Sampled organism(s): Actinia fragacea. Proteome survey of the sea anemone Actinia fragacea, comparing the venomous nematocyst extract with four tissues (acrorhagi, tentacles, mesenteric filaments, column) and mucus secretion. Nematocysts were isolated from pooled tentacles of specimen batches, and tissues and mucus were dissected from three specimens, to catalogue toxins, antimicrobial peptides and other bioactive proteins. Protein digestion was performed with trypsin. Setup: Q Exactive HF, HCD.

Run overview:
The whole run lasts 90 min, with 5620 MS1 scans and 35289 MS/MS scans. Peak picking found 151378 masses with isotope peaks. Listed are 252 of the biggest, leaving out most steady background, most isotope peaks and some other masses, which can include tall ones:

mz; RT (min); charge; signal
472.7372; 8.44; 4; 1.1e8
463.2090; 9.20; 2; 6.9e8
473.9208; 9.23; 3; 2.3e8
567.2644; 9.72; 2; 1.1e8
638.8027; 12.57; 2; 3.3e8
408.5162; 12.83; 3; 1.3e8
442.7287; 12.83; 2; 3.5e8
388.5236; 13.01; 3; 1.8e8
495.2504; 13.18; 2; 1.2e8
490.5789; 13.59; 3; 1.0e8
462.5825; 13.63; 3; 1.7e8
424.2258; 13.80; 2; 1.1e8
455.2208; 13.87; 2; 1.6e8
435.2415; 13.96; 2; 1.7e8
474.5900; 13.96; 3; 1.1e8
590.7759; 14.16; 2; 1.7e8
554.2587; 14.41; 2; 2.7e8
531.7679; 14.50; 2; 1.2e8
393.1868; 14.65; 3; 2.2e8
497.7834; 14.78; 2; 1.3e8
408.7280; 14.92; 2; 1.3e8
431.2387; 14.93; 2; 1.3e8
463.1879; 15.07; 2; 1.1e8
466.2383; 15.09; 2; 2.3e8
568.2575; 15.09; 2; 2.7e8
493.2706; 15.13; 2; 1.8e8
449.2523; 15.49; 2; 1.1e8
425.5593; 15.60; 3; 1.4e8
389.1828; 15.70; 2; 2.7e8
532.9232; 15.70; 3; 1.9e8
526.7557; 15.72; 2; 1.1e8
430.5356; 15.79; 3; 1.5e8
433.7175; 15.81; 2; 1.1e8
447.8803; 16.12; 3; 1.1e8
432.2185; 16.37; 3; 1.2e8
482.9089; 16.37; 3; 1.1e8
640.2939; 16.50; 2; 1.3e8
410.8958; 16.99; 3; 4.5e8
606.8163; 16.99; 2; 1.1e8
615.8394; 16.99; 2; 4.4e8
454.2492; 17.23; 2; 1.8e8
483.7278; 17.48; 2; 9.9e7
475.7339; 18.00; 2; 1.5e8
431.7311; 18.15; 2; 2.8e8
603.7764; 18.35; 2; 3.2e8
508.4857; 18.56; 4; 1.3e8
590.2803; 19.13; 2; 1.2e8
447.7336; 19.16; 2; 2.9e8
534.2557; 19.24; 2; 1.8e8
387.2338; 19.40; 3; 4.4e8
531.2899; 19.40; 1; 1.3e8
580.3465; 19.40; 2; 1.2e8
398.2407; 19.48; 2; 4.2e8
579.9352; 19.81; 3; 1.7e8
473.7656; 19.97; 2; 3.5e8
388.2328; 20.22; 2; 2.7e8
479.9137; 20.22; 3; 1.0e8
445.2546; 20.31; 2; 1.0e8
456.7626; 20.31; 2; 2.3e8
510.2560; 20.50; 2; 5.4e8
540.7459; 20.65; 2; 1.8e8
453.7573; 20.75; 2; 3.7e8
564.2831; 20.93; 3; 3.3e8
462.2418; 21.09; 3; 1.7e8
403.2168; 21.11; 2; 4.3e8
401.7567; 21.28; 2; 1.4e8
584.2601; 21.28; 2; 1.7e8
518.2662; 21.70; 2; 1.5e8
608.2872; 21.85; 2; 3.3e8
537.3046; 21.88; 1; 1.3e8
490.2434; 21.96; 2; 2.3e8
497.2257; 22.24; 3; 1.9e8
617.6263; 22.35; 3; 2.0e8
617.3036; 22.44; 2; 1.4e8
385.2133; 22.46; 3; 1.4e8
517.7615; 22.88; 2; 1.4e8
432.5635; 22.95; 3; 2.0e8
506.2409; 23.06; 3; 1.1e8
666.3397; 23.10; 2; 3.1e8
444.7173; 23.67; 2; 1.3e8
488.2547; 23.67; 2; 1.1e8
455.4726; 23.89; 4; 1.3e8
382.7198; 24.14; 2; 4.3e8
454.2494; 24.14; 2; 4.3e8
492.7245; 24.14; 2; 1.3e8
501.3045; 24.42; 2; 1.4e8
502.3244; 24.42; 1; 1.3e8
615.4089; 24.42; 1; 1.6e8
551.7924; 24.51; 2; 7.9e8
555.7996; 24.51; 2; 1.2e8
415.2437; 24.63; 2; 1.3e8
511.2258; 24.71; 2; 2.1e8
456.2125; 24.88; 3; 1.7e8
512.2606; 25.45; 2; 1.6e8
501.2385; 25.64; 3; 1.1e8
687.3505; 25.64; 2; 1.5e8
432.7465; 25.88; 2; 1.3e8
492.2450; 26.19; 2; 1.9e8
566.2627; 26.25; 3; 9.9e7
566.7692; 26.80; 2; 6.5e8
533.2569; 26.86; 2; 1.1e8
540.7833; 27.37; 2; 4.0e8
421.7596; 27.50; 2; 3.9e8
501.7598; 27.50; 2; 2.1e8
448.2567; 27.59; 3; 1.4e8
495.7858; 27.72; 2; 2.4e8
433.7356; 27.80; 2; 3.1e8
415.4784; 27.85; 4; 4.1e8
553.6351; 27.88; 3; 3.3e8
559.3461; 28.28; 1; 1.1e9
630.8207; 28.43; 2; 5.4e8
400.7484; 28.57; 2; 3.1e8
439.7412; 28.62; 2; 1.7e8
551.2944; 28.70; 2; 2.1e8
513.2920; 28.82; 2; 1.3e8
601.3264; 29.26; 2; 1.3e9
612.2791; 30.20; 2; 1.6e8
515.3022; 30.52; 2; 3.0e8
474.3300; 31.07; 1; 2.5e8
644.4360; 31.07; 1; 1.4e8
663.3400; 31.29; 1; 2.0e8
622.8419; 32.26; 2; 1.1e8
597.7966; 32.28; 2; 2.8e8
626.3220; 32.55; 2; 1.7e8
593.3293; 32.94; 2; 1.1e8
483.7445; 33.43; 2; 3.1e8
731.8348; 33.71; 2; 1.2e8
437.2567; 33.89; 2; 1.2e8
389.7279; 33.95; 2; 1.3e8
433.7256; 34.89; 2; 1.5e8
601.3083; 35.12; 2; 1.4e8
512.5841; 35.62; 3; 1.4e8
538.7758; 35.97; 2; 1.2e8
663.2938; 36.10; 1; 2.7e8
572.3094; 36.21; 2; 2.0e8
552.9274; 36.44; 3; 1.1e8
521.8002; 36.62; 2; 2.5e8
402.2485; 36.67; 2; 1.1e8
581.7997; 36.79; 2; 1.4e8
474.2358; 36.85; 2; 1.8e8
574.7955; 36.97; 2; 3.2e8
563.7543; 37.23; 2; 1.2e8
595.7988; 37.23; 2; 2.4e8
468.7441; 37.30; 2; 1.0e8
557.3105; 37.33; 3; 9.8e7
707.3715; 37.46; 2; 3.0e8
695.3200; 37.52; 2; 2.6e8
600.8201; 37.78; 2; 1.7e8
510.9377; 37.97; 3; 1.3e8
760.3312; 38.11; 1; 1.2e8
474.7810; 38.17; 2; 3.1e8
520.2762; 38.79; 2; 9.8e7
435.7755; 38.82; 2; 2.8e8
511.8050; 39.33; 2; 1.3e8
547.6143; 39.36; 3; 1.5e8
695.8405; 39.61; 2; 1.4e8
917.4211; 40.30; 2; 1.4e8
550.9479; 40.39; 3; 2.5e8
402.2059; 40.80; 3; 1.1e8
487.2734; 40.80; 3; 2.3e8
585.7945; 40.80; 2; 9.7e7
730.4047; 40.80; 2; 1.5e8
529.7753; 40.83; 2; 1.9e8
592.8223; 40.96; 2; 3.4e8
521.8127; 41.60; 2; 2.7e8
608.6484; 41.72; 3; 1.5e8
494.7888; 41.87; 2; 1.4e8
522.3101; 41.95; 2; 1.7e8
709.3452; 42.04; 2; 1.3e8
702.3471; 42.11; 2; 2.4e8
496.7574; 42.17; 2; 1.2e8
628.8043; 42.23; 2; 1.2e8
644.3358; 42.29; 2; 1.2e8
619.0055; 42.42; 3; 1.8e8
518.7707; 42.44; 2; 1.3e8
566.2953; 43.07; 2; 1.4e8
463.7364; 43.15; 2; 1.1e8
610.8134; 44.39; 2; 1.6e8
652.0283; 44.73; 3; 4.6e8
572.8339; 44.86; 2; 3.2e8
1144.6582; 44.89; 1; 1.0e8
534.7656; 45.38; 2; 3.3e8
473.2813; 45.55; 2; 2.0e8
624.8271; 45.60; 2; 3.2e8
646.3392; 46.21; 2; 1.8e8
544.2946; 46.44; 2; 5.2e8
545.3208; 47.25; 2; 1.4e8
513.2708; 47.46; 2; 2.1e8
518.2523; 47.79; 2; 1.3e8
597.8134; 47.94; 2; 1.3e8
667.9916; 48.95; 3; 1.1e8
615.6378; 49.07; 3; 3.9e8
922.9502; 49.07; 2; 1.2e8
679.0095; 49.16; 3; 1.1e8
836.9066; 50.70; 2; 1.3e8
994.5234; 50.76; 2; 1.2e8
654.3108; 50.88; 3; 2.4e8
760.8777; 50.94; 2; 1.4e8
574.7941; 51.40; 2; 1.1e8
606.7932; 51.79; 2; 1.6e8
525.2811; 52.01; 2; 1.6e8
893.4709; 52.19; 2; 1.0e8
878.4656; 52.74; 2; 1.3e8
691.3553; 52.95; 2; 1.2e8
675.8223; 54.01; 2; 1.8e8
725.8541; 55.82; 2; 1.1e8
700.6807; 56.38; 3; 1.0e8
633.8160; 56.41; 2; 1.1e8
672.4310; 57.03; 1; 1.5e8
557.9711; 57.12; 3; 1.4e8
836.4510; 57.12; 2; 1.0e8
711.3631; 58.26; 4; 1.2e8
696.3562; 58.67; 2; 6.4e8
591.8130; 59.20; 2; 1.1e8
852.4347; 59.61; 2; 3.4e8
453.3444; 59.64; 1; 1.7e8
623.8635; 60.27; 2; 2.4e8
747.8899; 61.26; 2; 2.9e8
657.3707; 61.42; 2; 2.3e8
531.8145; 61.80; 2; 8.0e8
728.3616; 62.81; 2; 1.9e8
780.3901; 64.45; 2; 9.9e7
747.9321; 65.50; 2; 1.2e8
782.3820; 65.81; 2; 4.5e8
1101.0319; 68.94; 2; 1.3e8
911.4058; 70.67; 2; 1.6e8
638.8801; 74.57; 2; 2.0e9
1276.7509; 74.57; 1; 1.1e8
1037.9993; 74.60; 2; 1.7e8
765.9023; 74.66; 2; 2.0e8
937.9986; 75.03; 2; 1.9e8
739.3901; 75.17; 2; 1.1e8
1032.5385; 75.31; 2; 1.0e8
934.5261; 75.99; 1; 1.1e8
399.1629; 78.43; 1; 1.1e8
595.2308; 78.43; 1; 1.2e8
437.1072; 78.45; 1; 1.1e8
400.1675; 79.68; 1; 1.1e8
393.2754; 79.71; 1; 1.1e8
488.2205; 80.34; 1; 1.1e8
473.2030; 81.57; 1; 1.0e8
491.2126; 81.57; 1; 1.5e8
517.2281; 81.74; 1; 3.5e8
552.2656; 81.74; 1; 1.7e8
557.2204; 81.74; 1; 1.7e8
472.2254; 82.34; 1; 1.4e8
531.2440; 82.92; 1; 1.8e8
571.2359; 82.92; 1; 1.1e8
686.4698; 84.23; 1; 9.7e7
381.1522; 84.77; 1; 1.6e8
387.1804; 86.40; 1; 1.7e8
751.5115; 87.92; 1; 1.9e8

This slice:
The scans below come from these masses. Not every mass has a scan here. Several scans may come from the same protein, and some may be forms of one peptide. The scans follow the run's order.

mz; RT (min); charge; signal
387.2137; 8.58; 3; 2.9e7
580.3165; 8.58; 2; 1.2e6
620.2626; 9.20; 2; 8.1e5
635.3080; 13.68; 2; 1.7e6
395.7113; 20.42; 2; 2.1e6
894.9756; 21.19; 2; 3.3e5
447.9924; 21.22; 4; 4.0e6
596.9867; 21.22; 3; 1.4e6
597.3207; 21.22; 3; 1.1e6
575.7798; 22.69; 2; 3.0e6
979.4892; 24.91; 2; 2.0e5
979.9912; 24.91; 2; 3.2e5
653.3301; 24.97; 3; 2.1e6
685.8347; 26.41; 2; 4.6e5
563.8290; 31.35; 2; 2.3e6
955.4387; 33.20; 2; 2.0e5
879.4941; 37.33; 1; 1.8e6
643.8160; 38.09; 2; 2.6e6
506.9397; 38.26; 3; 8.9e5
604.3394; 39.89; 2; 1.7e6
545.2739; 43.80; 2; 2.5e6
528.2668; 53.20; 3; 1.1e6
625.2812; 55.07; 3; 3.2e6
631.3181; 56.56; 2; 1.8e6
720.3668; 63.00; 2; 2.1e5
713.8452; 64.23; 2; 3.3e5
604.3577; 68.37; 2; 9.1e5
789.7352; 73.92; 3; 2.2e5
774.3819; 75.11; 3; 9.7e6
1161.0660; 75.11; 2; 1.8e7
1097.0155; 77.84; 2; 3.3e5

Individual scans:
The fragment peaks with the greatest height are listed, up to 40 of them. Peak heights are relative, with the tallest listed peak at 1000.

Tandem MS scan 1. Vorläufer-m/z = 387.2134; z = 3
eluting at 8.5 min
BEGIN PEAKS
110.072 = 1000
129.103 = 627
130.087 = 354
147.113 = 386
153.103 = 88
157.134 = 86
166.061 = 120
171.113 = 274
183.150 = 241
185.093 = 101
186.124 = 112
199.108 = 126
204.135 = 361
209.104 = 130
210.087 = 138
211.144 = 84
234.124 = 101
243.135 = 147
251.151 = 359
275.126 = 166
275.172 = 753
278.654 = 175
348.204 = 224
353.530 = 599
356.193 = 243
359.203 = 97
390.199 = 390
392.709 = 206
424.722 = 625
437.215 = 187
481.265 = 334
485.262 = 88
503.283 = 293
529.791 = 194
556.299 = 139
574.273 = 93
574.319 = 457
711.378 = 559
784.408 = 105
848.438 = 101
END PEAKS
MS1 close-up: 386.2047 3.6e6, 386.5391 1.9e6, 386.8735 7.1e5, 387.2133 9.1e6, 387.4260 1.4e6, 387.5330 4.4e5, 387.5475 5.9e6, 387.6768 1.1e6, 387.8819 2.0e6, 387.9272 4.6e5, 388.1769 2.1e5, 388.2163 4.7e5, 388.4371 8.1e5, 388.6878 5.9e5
Matched peaks: 147.113 = y1 +K | 204.135 = y2 +G | 275.172 = y3 +A | 390.199 = y4 +D | 503.283 = y5 +I | 574.319 = y6 +A | 711.378 = y7 +H | 356.193 = y7++ | 848.438 = y8 +H | 424.722 = y8++ | 481.265 = y9++ +L | 529.791 = y10++ +P | 353.530 = y10+++ | 199.108 = b2 +TP | 129.103 = y1-H2O | 130.087 = y1-NH3 | 186.124 = y2-H2O | 171.113 = a2 | 183.150 = internal-PL-CO | 209.104 = internal-HA | 211.144 = internal-PL | 251.151 = internal-LH | 275.126 = internal-HH | 348.204 = internal-PLH | 437.215 = internal-HAID | 485.262 = internal-PLHH | 556.299 = internal-PLHHA | 110.072 = H immonium
Peptide candidates:
  TPLHHAIDAGK (0.99)

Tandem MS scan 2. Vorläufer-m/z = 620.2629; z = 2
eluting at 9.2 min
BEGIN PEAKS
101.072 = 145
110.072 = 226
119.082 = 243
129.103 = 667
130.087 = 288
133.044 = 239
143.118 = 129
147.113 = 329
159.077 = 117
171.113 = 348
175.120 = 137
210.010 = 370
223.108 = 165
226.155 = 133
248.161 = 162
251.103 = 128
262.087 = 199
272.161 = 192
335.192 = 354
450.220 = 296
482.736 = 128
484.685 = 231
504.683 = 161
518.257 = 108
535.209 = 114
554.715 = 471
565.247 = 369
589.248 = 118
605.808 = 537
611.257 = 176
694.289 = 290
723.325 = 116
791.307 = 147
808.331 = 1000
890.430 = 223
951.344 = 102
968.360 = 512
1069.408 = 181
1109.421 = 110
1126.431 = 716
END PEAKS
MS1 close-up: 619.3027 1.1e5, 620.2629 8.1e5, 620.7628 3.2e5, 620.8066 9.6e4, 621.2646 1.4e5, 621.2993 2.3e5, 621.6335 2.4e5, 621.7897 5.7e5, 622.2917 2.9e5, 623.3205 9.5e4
Matched peaks: 147.113 = y1 +K | 248.161 = y2 +T | 335.192 = y3 +S | 450.220 = y4 +D | 565.247 = y5 +D | 694.289 = y6 +E | 808.331 = y7 +N | 968.360 = y8 +C(+57.02) | 484.685 = y8++ | 1069.408 = y9 +T | 535.209 = y9++ | 1126.431 = y10 +G | 171.113 = b2 +LG | 272.161 = b3 +T | 129.103 = y1-H2O | 130.087 = y1-NH3 | 791.307 = y7-NH3 | 951.344 = y8-NH3 | 554.715 = y10-H2O++ | 143.118 = a2 | 611.257 = parent-H2O++ | 159.077 = internal-GT | 262.087 = internal-TC(+57.02) | 133.044 = C(cam) immonium
Peptide candidates:
  LGTC(+57.02)NEDDSTK (0.99)

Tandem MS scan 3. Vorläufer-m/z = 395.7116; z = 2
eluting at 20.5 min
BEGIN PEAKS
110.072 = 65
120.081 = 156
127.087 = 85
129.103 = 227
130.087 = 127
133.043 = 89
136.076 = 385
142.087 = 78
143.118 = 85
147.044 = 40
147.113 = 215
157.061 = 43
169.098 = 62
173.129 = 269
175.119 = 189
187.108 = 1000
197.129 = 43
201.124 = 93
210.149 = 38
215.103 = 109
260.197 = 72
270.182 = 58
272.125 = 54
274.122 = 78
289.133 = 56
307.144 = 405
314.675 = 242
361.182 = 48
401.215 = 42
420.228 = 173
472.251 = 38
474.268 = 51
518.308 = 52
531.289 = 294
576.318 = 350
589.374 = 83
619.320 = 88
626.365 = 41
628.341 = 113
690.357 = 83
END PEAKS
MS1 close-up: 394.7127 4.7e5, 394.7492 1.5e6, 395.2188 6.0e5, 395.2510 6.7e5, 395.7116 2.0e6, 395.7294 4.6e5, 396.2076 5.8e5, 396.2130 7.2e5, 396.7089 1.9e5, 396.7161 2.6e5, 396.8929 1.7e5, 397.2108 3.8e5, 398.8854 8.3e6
Matched peaks: 147.113 = y1 +K | 307.144 = y2 +C(+57.02) | 420.228 = y3 +I | 576.318 = y5 +GV | 215.103 = b2 +DV | 272.125 = b3 +G | 129.103 = y1-H2O | 130.087 = y1-NH3 | 289.133 = y2-H2O | 187.108 = a2 | 270.182 = internal-GVI | 274.122 = internal-IC(+57.02) | 133.043 = C(cam) immonium
Peptide candidates:
  DVGVIC(+57.02)K (0.98)

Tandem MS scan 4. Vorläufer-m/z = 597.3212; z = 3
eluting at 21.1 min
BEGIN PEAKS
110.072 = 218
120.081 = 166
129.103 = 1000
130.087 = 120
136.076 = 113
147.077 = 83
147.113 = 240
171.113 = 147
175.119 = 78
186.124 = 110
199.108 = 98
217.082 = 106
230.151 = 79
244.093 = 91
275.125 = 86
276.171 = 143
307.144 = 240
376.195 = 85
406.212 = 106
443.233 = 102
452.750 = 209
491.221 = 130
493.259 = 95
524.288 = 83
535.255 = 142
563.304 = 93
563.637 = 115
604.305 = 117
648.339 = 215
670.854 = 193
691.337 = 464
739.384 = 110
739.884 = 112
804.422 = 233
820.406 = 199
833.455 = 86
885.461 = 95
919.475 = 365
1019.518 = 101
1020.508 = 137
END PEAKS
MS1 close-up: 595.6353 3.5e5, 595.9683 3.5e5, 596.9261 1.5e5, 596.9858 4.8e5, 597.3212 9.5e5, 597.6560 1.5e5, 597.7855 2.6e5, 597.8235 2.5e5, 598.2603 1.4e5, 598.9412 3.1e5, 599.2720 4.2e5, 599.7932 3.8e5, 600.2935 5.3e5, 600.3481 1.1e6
Matched peaks: 147.113 = y1 +K | 307.144 = y2 +C(+57.02) | 406.212 = y3 +V | 535.255 = y4 +E | 648.339 = y5 +I | 833.455 = y7 +GK | 452.750 = y8++ +A | 1019.518 = y9 +D | 670.854 = y12++ +HAI | 739.384 = y13++ +H | 493.259 = y13+++ | 563.304 = y15+++ +PL | 199.108 = b2 +TP | 885.461 = b8 | 443.233 = b8++ | 129.103 = y1-H2O | 130.087 = y1-NH3 | 171.113 = a2 | 244.093 = internal-DAG | 110.072 = H immonium | 563.637 = y15+++ 13C | 739.884 = y13++ 13C
Peptide candidates:
  TPLHHAIDAGKIEVC(+57.02)K with an M+1 precursor (0.99)

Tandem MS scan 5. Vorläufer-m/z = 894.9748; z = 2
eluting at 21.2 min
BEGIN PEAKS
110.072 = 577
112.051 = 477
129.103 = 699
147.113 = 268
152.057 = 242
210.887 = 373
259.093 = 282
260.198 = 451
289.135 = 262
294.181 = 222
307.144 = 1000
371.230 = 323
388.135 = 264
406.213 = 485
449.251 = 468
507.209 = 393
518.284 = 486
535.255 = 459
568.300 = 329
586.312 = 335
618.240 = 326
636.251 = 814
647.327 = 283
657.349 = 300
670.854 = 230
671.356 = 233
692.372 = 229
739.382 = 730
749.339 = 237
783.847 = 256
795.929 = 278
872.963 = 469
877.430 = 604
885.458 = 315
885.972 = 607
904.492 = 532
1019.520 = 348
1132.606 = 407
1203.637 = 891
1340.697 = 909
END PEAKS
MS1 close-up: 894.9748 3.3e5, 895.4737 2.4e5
Relative to scan 1, this peptide measures about 629.32 Da heavier. Recurring here: scan 1's y1. Moved by the same mass: scan 1's y3 to 904.492 (y8 here), y4 to 1019.520 (y9 here), y5 to 1132.606 (y10 here), y6 to 1203.637 (y11 here), y7 to 1340.697 (y12 here).
Matched peaks: 147.113 = y1 +K | 307.144 = y2 +C(+57.02) | 406.213 = y3 +V | 535.255 = y4 +E | 904.492 = y8 | 1019.520 = y9 +D | 1132.606 = y10 +I | 1203.637 = y11 +A | 1340.697 = y12 +H | 670.854 = y12++ | 739.382 = y13++ +H | 795.929 = y14++ +L | 449.251 = b4 | 586.312 = b5 +H | 657.349 = b6 +A | 885.458 = b8 +ID | 692.372 = b13++ | 129.103 = y1-H2O | 289.135 = y2-H2O | 294.181 = b3-H2O | 568.300 = b5-H2O | 885.972 = parent-H2O++ | 371.230 = internal-KIE | 110.072 = H immonium | 671.356 = y12++ 13C
Peptide candidates:
  TPLHHAIDAGKIEVC(+57.02)K (0.99)

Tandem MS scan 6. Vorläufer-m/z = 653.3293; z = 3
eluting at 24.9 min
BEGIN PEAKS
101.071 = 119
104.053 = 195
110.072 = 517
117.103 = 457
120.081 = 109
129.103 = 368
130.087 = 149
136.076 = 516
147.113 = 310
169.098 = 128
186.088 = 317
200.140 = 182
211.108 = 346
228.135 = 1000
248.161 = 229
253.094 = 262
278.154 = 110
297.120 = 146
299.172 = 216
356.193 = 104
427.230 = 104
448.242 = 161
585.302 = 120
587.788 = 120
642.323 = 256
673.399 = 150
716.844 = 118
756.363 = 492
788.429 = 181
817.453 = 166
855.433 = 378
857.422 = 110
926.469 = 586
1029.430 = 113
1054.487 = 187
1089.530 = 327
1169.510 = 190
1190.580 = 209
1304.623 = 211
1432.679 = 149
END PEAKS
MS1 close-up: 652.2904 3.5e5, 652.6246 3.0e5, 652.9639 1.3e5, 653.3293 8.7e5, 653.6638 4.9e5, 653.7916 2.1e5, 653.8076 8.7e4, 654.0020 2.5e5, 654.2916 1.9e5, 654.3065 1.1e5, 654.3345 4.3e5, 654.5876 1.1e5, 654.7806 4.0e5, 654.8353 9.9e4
Matched peaks: 147.113 = y1 +K | 248.161 = y2 +T | 448.242 = y4 +AE | 585.302 = y5 +H | 642.323 = y6 +G | 756.363 = y7 +N | 855.433 = y8 +V | 926.469 = y9 +A | 1089.530 = y10 +Y | 1190.580 = y11 +T | 1304.623 = y12 +N | 1432.679 = y14 +GA | 716.844 = y14++ | 228.135 = b2 +VQ | 299.172 = b3 +A | 129.103 = y1-H2O | 130.087 = y1-NH3 | 857.422 = y17-NH3++ | 211.108 = b2-NH3 | 200.140 = a2 | 186.088 = internal-AN | 356.193 = internal-ANLG | 427.230 = internal-QANL | 101.071 = Q immonium | 110.072 = H immonium | 136.076 = Y immonium
Peptide candidates:
  VQANLGANTYAVNGHAETK (0.99)

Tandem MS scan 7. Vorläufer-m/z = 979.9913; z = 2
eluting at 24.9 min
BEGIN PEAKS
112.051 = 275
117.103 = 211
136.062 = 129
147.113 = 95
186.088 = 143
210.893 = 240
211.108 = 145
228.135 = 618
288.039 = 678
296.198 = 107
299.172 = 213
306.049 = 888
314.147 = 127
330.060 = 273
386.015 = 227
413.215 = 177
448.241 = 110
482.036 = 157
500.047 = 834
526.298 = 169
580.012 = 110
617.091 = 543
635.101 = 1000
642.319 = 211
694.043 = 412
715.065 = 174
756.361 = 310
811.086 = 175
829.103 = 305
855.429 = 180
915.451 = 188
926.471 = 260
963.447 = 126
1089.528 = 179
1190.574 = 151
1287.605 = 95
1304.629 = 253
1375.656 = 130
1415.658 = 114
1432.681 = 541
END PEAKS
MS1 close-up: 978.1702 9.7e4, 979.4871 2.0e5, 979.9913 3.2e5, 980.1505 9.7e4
Matched peaks: 147.113 = y1 +K | 448.241 = y4 +AET | 642.319 = y6 +GH | 756.361 = y7 +N | 855.429 = y8 +V | 926.471 = y9 +A | 1089.528 = y10 +Y | 1190.574 = y11 +T | 1304.629 = y12 +N | 1375.656 = y13 +A | 1432.681 = y14 +G | 228.135 = b2 +VQ | 299.172 = b3 +A | 413.215 = b4 +N | 526.298 = b5 +L | 1287.605 = y12-NH3 | 1415.658 = y14-NH3 | 211.108 = b2-NH3 | 314.147 = internal-QAN
Peptide candidates:
  VQANLGANTYAVNGHAETK with an M+1 precursor (0.99)

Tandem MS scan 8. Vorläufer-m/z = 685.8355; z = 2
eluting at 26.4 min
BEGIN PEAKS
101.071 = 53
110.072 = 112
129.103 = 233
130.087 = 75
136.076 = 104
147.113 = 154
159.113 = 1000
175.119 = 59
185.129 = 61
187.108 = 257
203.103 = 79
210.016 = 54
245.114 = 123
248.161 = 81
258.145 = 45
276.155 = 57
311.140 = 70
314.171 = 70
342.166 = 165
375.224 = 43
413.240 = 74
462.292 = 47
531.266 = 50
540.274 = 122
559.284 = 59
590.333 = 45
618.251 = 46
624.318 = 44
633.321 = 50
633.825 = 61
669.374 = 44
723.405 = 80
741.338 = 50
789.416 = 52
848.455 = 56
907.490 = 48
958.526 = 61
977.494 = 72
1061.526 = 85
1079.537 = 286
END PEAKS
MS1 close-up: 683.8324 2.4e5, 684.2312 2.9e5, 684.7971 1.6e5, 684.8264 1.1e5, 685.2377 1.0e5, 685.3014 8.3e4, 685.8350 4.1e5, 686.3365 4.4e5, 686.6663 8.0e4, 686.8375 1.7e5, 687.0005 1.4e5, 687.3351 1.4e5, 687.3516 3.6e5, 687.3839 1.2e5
Matched peaks: -
Peptide candidates: unassigned

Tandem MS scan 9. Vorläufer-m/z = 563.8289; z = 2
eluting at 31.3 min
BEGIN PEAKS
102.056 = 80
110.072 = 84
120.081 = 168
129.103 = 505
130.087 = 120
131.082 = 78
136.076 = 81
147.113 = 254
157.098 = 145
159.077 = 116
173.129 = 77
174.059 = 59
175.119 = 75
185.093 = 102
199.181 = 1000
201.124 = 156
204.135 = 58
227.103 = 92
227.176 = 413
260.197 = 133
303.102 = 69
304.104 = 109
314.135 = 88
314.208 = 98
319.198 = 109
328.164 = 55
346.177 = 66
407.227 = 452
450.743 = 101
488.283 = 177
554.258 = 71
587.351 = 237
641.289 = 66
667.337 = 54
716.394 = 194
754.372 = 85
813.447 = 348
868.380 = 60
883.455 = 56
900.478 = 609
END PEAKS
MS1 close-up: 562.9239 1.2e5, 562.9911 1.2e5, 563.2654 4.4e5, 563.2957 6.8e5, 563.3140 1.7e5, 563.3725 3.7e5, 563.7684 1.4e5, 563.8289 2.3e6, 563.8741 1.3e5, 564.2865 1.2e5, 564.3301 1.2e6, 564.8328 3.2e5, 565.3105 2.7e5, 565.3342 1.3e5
Matched peaks: 147.113 = y1 +K | 260.197 = y2 +I | 488.283 = y4 +NN | 587.351 = y5 +V | 716.394 = y6 +E | 813.447 = y7 +P | 407.227 = y7++ | 900.478 = y8 +S | 450.743 = y8++ | 227.176 = b2 +II | 314.208 = b3 +S | 129.103 = y1-H2O | 130.087 = y1-NH3 | 883.455 = y8-NH3 | 199.181 = a2 | 157.098 = internal-SP-CO | 173.129 = internal-IS-CO | 185.093 = internal-SP | 201.124 = internal-IS | 227.103 = internal-PE | 314.135 = internal-SPE | 328.164 = internal-VNN | 554.258 = internal-PEVNN | 667.337 = internal-PEVNNI | 102.056 = E immonium
Peptide candidates:
  IISPEVNNIK (0.99)

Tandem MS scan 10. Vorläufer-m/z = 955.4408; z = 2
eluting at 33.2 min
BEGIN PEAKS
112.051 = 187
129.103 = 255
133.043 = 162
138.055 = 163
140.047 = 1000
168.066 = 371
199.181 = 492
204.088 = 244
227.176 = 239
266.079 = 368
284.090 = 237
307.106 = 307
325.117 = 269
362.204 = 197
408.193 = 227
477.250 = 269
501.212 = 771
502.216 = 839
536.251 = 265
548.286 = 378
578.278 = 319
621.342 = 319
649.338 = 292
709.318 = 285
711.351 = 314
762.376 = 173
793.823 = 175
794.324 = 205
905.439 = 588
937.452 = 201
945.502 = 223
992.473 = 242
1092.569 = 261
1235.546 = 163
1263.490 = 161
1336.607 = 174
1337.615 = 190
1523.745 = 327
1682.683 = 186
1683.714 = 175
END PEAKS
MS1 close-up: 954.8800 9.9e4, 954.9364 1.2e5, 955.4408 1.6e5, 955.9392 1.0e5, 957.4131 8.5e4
Matched peaks: 362.204 = y3 +SQK | 578.278 = y5 +SE | 709.318 = y6 +M | 905.439 = y8 +PV | 992.473 = y9 +S | 1235.546 = y11 +DQ | 1336.607 = y12 +T | 1682.683 = y15 +GC(+57.02)E | 227.176 = b2 +II | 129.103 = y1-H2O | 199.181 = a2 | 133.043 = C(cam) immonium | 1337.615 = y12 13C
Peptide candidates:
  IIGC(+57.02)ETDQSPVMSESQK with an M+1 precursor (0.99)

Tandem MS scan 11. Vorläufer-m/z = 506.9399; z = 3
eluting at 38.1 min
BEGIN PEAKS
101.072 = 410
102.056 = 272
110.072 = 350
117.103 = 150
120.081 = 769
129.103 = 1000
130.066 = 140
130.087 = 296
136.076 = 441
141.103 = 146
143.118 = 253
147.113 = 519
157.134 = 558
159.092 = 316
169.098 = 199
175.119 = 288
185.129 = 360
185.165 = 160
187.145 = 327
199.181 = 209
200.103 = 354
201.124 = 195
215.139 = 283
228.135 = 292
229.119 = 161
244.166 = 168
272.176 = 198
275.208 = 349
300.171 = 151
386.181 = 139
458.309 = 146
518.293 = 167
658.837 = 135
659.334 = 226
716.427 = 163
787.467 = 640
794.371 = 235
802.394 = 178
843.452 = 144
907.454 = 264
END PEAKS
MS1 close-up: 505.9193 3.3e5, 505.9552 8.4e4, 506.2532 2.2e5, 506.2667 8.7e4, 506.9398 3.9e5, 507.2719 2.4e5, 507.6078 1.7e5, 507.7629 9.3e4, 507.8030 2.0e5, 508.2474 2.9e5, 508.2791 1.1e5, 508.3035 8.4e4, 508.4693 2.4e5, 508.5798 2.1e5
Matched peaks: 147.113 = y1 +K | 275.208 = y2 +K | 518.293 = y5 +GAD | 794.371 = y7 +EM(+15.99) | 907.454 = y8 +L | 185.129 = b2 +IA | 129.103 = y1-H2O | 130.087 = y1-NH3 | 843.452 = y8-CH4SO | 658.837 = y11-H2O++ | 659.334 = y11-NH3++ | 157.134 = a2 | 386.181 = internal-AQW | 101.072 = Q immonium | 102.056 = E immonium | 159.092 = W immonium
Peptide candidates:
  IAQWLLEM(+15.99)GADKK (0.99)

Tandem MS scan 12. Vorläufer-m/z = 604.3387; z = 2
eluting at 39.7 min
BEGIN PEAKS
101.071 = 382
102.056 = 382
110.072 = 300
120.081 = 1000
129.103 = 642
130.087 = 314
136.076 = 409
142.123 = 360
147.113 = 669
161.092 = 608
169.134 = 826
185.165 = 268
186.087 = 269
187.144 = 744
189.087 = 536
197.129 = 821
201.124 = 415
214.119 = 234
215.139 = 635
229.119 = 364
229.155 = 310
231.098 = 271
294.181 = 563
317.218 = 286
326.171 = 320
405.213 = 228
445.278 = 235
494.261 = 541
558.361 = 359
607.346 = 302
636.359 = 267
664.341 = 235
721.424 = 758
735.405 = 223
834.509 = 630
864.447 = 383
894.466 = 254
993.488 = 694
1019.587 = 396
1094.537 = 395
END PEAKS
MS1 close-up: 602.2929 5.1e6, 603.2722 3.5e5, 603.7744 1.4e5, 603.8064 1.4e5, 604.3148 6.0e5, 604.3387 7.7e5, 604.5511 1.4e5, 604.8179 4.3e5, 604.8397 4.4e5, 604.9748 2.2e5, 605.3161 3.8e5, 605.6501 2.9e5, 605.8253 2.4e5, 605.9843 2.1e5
Matched peaks: 147.113 = y1 +K | 317.218 = y3 +GL | 445.278 = y4 +Q | 558.361 = y5 +L | 721.424 = y6 +Y | 834.509 = y7 +L | 1019.587 = y9 +GQ | 189.087 = b2 +TS | 129.103 = y1-H2O | 130.087 = y1-NH3 | 161.092 = a2 | 405.213 = internal-QLY | 101.071 = Q immonium | 136.076 = Y immonium
Peptide candidates:
  TSGQLYLQGLK (0.99)

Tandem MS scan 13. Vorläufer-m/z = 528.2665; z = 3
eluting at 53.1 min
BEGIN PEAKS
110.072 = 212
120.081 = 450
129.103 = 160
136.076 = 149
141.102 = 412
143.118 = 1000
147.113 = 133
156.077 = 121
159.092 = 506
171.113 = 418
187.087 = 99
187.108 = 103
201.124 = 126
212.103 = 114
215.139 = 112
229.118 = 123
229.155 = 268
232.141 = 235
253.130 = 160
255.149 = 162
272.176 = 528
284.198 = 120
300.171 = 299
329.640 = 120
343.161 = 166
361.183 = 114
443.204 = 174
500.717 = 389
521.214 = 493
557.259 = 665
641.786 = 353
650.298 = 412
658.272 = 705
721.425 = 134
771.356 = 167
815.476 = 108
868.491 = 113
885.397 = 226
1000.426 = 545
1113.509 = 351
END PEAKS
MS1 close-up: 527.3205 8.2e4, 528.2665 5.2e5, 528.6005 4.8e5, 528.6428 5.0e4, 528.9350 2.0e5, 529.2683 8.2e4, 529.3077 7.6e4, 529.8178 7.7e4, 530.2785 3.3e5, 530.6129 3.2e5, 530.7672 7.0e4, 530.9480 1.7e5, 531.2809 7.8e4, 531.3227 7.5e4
Matched peaks: 232.141 = y2 +GR | 361.183 = y3 +E | 521.214 = y4 +C(+57.02) | 658.272 = y5 +H | 329.640 = y5++ | 771.356 = y6 +L | 885.397 = y7 +N | 443.204 = y7++ | 1000.426 = y8 +D | 500.717 = y8++ | 1113.509 = y9 +L | 557.259 = y9++ | 650.298 = y10++ +W | 171.113 = b2 +GI | 284.198 = b3 +I | 641.786 = y10-NH3++ | 143.118 = a2 | 201.124 = internal-LD-CO | 229.118 = internal-LD | 272.176 = internal-IW-CO | 300.171 = internal-IW | 343.161 = internal-LDN | 110.072 = H immonium | 159.092 = W immonium
Peptide candidates:
  GIIWLDNLHC(+57.02)EGR (0.99)

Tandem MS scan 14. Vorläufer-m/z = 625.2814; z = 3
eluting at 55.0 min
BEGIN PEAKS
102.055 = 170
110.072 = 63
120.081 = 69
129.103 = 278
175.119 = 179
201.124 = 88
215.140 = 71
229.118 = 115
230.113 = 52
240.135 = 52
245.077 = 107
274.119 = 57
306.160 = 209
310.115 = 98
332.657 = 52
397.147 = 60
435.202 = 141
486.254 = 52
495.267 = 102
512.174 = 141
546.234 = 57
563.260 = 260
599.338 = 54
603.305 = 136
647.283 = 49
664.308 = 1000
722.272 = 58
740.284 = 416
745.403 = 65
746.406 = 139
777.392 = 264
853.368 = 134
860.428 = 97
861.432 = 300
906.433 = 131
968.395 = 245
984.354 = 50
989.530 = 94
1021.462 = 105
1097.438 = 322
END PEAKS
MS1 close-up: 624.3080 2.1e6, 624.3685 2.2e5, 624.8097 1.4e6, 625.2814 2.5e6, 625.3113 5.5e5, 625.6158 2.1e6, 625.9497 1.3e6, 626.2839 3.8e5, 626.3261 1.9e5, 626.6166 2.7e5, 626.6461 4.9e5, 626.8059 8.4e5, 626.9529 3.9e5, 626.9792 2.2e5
Matched peaks: 175.119 = y1 +R | 306.160 = y2 +M | 435.202 = y3 +E | 563.260 = y4 +Q | 664.308 = y5 +T | 332.657 = y5++ | 777.392 = y6 +I | 906.433 = y7 +E | 1021.462 = y8 +D | 310.115 = b3 +GDH | 397.147 = b4 +S | 512.174 = b5 +D | 740.284 = b7 +ID | 853.368 = b8 +L | 968.395 = b9 +D | 1097.438 = b10 +E | 546.234 = y4-NH3 | 647.283 = y5-NH3 | 722.272 = b7-H2O | 201.124 = internal-DI-CO | 215.140 = internal-IT | 229.118 = internal-DI | 230.113 = internal-TQ | 245.077 = internal-DE | 102.055 = E immonium | 110.072 = H immonium
Peptide candidates:
  GDHSDIDLDEITQEMR (0.99)

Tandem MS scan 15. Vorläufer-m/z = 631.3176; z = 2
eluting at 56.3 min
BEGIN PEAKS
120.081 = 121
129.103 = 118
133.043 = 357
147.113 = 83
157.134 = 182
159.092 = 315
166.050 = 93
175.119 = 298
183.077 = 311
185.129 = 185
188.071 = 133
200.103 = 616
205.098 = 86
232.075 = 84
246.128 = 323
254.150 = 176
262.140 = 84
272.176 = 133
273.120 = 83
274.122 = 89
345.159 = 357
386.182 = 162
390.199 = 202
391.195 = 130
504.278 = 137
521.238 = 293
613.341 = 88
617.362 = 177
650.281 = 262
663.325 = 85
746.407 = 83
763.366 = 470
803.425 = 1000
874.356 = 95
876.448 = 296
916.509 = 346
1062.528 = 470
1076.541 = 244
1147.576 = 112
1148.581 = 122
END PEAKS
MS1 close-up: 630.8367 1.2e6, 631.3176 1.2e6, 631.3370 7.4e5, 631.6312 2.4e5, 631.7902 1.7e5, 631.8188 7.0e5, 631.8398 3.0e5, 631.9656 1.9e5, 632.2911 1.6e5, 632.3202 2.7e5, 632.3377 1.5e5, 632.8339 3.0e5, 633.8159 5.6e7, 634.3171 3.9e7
Matched peaks: 147.113 = y1 +K | 262.140 = y2 +D | 390.199 = y4 +GA | 521.238 = y5 +M | 650.281 = y6 +E | 763.366 = y7 +L | 876.448 = y8 +L | 1062.528 = y9 +W | 200.103 = b2 +AQ | 386.182 = b3 +W | 129.103 = y1-H2O | 183.077 = b2-NH3 | 159.092 = W immonium
Peptide candidates:
  AQWLLEMGADK (0.99)

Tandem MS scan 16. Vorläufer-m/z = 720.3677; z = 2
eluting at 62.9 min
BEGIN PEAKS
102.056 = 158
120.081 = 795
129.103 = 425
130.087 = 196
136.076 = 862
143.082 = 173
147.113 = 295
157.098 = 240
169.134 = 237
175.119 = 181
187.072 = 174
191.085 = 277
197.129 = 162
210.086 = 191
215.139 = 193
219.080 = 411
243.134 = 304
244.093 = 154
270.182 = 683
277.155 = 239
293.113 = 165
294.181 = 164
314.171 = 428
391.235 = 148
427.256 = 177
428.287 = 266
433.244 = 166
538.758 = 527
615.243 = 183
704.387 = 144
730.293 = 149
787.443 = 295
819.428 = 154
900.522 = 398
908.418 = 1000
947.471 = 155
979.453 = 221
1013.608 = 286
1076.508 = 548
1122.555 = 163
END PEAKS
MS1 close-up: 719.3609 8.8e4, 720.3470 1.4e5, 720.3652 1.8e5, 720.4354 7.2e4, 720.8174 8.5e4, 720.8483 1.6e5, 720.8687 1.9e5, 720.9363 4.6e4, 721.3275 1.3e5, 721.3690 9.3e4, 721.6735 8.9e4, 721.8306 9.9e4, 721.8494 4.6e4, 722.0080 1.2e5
Matched peaks: 147.113 = y1 +K | 294.181 = y2 +F | 908.418 = y8 | 157.098 = b2 +GV | 270.182 = b3 +I | 433.244 = b4 +Y | 130.087 = y1-NH3 | 277.155 = y2-NH3 | 129.103 = a2 | 169.134 = internal-VP-CO | 197.129 = internal-VP | 615.243 = internal-PAMAED | 102.056 = E immonium | 120.081 = F immonium | 136.076 = Y immonium
Peptide candidates:
  GVIYVPAMAEDFK (0.99)
Likely co-fragmented peptide: SMFPC(+57.02)FDEPALK, 2+, precursor 721.33. Ions: 219.080 = b2 | 428.287 = y4 | 819.428 = y7 | 979.453 = y8 | 1076.508 = y9

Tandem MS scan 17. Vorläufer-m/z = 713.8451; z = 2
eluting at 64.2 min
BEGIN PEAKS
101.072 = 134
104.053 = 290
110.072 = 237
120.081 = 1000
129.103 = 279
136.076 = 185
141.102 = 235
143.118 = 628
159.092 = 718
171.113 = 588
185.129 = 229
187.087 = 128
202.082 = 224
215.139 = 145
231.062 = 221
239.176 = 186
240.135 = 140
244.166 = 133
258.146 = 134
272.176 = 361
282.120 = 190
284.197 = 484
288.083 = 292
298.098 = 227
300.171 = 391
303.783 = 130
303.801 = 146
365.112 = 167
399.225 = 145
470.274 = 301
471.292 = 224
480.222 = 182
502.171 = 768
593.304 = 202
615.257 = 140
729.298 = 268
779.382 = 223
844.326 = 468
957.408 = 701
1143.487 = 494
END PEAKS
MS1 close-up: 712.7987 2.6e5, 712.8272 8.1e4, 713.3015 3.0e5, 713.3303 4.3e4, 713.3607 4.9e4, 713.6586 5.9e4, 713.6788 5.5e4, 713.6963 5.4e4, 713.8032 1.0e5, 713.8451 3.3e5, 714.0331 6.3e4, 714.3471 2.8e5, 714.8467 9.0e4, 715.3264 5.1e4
Relative to scan 13, the neutral mass is about 156.10 Da lighter. Shared peaks include scan 13's b2 and b3. Moved by the same mass: scan 13's y4 to 365.112 (y3 here), y5 to 502.171 (y4 here), y6 to 615.257 (y5 here), y7 to 729.298 (y6 here), y8 to 844.326 (y7 here).
Matched peaks: 365.112 = y3 +C(+57.02)EG | 502.171 = y4 +H | 615.257 = y5 +L | 729.298 = y6 +N | 844.326 = y7 +D | 957.408 = y8 +L | 1143.487 = y9 +W | 171.113 = b2 +GI | 284.197 = b3 +I | 470.274 = b4 +W | 143.118 = a2 | 272.176 = internal-IW-CO | 298.098 = internal-HC(+57.02) | 300.171 = internal-IW | 480.222 = internal-DNLH | 110.072 = H immonium | 159.092 = W immonium
Peptide candidates:
  GIIWLDNLHC(+57.02)EG (0.99)

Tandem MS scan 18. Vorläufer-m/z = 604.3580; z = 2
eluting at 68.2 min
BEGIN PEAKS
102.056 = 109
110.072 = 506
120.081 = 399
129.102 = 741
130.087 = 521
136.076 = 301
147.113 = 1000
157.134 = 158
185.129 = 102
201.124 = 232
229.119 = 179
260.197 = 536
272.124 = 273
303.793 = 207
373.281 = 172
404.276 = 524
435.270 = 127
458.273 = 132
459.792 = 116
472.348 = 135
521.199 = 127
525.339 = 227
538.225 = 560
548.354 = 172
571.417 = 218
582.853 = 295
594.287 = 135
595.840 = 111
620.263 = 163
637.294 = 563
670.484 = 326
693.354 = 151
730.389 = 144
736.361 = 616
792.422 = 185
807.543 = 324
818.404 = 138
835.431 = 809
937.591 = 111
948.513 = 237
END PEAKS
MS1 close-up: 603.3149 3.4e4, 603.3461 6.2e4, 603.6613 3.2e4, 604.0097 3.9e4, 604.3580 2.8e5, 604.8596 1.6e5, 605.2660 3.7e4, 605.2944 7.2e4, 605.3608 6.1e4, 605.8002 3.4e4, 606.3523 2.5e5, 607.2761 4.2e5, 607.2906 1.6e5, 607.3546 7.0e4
Matched peaks: -
Peptide candidates: unassigned

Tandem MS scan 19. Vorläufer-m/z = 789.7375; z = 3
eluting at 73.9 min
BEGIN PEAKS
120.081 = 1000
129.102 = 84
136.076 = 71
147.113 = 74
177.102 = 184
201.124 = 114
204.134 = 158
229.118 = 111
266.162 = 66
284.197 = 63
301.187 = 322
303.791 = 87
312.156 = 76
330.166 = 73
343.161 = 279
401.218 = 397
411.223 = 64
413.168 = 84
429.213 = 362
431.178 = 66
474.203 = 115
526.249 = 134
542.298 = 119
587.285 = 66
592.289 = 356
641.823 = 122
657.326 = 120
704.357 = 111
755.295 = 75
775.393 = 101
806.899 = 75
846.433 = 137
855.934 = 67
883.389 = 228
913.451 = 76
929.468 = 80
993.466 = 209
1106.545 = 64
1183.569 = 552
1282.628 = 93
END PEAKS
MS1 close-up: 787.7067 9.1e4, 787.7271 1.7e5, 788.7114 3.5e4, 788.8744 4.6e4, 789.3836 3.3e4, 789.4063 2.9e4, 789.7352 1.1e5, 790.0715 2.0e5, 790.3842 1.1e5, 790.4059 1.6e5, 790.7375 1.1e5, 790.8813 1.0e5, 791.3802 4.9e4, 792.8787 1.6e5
Matched peaks: 147.113 = y1 +K | 204.134 = y2 +G | 301.187 = y3 +P | 1183.569 = y10 | 592.289 = y10++ | 641.823 = y11++ +V | 855.934 = y15++ | 913.451 = y16++ +D | 429.213 = b4 | 542.298 = b5 +L | 657.326 = b6 +D | 129.102 = y1-H2O | 401.218 = a4 | 201.124 = internal-SI | 229.118 = internal-LD | 266.162 = internal-HK | 312.156 = internal-ESI-H2O | 330.166 = internal-ESI | 431.178 = internal-DVES | 755.295 = internal-PC(+57.02)C(+57.02)SIH | 120.081 = F immonium
Peptide candidates:
  (-17.03)-QLGFLDVESIVPC(+57.02)C(+57.02)SIHKPGK (0.90)

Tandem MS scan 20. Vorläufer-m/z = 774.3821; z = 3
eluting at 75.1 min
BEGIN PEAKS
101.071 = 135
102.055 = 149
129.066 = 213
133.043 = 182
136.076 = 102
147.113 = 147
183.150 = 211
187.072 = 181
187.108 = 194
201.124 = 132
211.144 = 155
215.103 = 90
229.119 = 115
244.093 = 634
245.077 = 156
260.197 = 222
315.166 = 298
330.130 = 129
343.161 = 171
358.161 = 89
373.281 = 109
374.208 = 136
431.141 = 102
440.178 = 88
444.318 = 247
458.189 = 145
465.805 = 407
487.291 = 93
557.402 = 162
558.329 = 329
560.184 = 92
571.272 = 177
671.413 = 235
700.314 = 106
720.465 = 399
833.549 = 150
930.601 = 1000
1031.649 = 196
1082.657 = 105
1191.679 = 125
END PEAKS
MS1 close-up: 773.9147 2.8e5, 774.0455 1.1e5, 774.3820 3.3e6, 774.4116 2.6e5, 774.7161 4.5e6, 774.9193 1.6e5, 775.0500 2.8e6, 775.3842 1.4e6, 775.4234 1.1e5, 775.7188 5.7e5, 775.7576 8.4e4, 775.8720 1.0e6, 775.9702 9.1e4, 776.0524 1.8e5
Matched peaks: 147.113 = y1 +K | 260.197 = y2 +L | 373.281 = y3 +I | 444.318 = y4 +A | 557.402 = y5 +I | 720.465 = y6 +Y | 833.549 = y7 +L | 930.601 = y8 +P | 465.805 = y8++ | 1031.649 = y9 +T | 1191.679 = y10 +C(+57.02) | 129.066 = b2 +GA | 244.093 = b3 +D | 343.161 = b4 +V | 458.189 = b5 +D | 571.272 = b6 +L | 700.314 = b7 +E | 440.178 = b5-H2O | 101.071 = a2 | 315.166 = a4 | 183.150 = internal-PL-CO | 187.072 = internal-AD | 187.108 = internal-DV-CO | 201.124 = internal-DL-CO | 211.144 = internal-PL | 215.103 = internal-DV | 229.119 = internal-DL | 245.077 = internal-ED | 330.130 = internal-DVD | 358.161 = internal-DLE | 374.208 = internal-PLY | 431.141 = internal-EDEG | 487.291 = internal-PLYI | 558.329 = internal-PLYIA | 671.413 = internal-PLYIAI | 102.055 = E immonium | 133.043 = C(cam) immonium | 136.076 = Y immonium
Peptide candidates:
  GADVDLEDEGEC(+57.02)TPLYIAILK (0.99)

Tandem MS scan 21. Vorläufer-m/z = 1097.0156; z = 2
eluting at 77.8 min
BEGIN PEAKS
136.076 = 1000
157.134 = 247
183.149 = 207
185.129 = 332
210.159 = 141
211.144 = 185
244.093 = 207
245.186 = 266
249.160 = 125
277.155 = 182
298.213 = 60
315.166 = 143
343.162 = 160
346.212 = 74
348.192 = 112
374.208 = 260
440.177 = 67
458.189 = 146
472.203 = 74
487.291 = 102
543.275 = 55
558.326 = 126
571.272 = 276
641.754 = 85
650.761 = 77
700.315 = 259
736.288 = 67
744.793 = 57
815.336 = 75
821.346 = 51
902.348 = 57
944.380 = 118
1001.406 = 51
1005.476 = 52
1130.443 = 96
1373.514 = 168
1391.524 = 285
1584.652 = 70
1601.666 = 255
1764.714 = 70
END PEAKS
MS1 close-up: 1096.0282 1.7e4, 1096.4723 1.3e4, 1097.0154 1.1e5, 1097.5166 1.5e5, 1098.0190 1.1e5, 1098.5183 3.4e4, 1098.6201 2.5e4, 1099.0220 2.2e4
Against scan 20, this peptide measures about 128.11 Da lighter. The peaks in common include scan 20's b3, b4, b5, b6 and b7.
Matched peaks: 245.186 = y2 +IL | 244.093 = b3 +GAD | 343.162 = b4 +V | 458.189 = b5 +D | 571.272 = b6 +L | 700.315 = b7 +E | 815.336 = b8 +D | 944.380 = b9 +E | 1001.406 = b10 +G | 1130.443 = b11 +E | 1391.524 = b13 +C(+57.02)T | 1601.666 = b15 +PL | 1764.714 = b16 +Y | 298.213 = y3-H2O | 440.177 = b5-H2O | 1373.514 = b13-H2O | 315.166 = a4 | 543.275 = a6 | 157.134 = internal-IA-CO | 183.149 = internal-PL-CO | 185.129 = internal-IA | 211.144 = internal-PL | 249.160 = internal-LY-CO | 277.155 = internal-LY | 348.192 = internal-YIA | 374.208 = internal-PLY | 487.291 = internal-PLYI | 558.326 = internal-PLYIA | 136.076 = Y immonium
Peptide candidates:
  GADVDLEDEGEC(+57.02)TPLYIAIL (0.99)

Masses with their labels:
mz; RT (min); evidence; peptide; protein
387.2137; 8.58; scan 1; TPLHHAIDAGK; Myotrophin-like (A0A6P8J7P5)
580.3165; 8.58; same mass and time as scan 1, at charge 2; TPLHHAIDAGK; Myotrophin-like (A0A6P8J7P5)
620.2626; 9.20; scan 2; LGTC(+57.02)NEDDSTK; Probable RNA polymerase II nuclear localization protein SLC7A6OS (A0A6P8HBR3)
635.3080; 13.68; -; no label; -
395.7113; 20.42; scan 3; DVGVIC(+57.02)K; Deleted in malignant brain tumors 1 protein-like isoform X1 (A0A6P8H1H4)
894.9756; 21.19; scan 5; TPLHHAIDAGKIEVC(+57.02)K; Myotrophin-like (A0A6P8J7P5)
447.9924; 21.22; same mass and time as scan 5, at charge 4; TPLHHAIDAGKIEVC(+57.02)K; Myotrophin-like (A0A6P8J7P5)
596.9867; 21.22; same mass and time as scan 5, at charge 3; TPLHHAIDAGKIEVC(+57.02)K; Myotrophin-like (A0A6P8J7P5)
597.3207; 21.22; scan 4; TPLHHAIDAGKIEVC(+57.02)K with an M+1 precursor; Myotrophin-like (A0A6P8J7P5)
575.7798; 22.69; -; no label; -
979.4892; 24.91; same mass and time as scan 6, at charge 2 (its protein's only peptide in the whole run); VQANLGANTYAVNGHAETK; Transcription factor BTF3 (A0A6P8ISQ4) (rests on one peptide)
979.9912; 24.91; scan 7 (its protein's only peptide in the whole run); VQANLGANTYAVNGHAETK with an M+1 precursor; Transcription factor BTF3 (A0A6P8ISQ4) (rests on one peptide)
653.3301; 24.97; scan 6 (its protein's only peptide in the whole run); VQANLGANTYAVNGHAETK; Transcription factor BTF3 (A0A6P8ISQ4) (rests on one peptide)
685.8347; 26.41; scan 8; no label; -
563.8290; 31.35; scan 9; IISPEVNNIK; Deleted in malignant brain tumors 1 protein-like isoform X1 (A0A6P8H1H4)
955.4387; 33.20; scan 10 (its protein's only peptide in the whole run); IIGC(+57.02)ETDQSPVMSESQK with an M+1 precursor; L-serine deaminase (A0A6P8HTH8) (rests on one peptide)
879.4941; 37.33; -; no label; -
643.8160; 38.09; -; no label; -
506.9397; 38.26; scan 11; IAQWLLEM(+15.99)GADKK; Myotrophin-like (A0A6P8J7P5)
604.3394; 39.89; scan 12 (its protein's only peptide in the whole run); TSGQLYLQGLK; Uncharacterized protein LOC116301224 isoform X1 (A0A6P8IH55) (rests on one peptide)
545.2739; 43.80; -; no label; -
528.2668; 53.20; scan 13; GIIWLDNLHC(+57.02)EGR; Deleted in malignant brain tumors 1 protein-like isoform X1 (A0A6P8H1H4)
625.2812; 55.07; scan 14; GDHSDIDLDEITQEMR; Actin-depolymerizing factor 3-like (A0A6P8HLX2)
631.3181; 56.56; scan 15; AQWLLEMGADK; Myotrophin-like (A0A6P8J7P5)
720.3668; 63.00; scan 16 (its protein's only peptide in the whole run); GVIYVPAMAEDFK; L-serine deaminase (A0A6P8HTH8) (rests on one peptide)
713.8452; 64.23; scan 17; GIIWLDNLHC(+57.02)EG; Deleted in malignant brain tumors 1 protein-like isoform X1 (A0A6P8H1H4)
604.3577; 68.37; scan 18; no label; -
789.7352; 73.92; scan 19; (-17.03)-QLGFLDVESIVPC(+57.02)C(+57.02)SIHKPGK; Deleted in malignant brain tumors 1 protein-like isoform X1 (A0A6P8H1H4)
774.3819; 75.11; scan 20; GADVDLEDEGEC(+57.02)TPLYIAILK; Myotrophin-like (A0A6P8J7P5)
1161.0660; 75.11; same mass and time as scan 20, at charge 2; GADVDLEDEGEC(+57.02)TPLYIAILK; Myotrophin-like (A0A6P8J7P5)
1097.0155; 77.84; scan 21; GADVDLEDEGEC(+57.02)TPLYIAIL; Myotrophin-like (A0A6P8J7P5)

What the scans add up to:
- Scans 1, 4, 5, 11, 15, 20 and 21: 6 peptides of Myotrophin-like (LOC116307112, A0A6P8J7P5, Actinia tenebrosa). These scans cover residues 36-51, 57-77 and 82-94 of its 117 residues.
- Scans 3, 9, 13, 17 and 19: 5 peptides of Deleted in malignant brain tumors 1 protein-like isoform X1 (LOC116287703, A0A6P8H1H4, Actinia tenebrosa). These scans cover residues 203-212, 354-387 and 409-415 of its 648 residues.
- Scans 10 and 16: 2 peptides of L-serine deaminase (LOC116295881, A0A6P8HTH8, Actinia tenebrosa). These scans cover residues 100-112 and 204-220 of its 326 residues.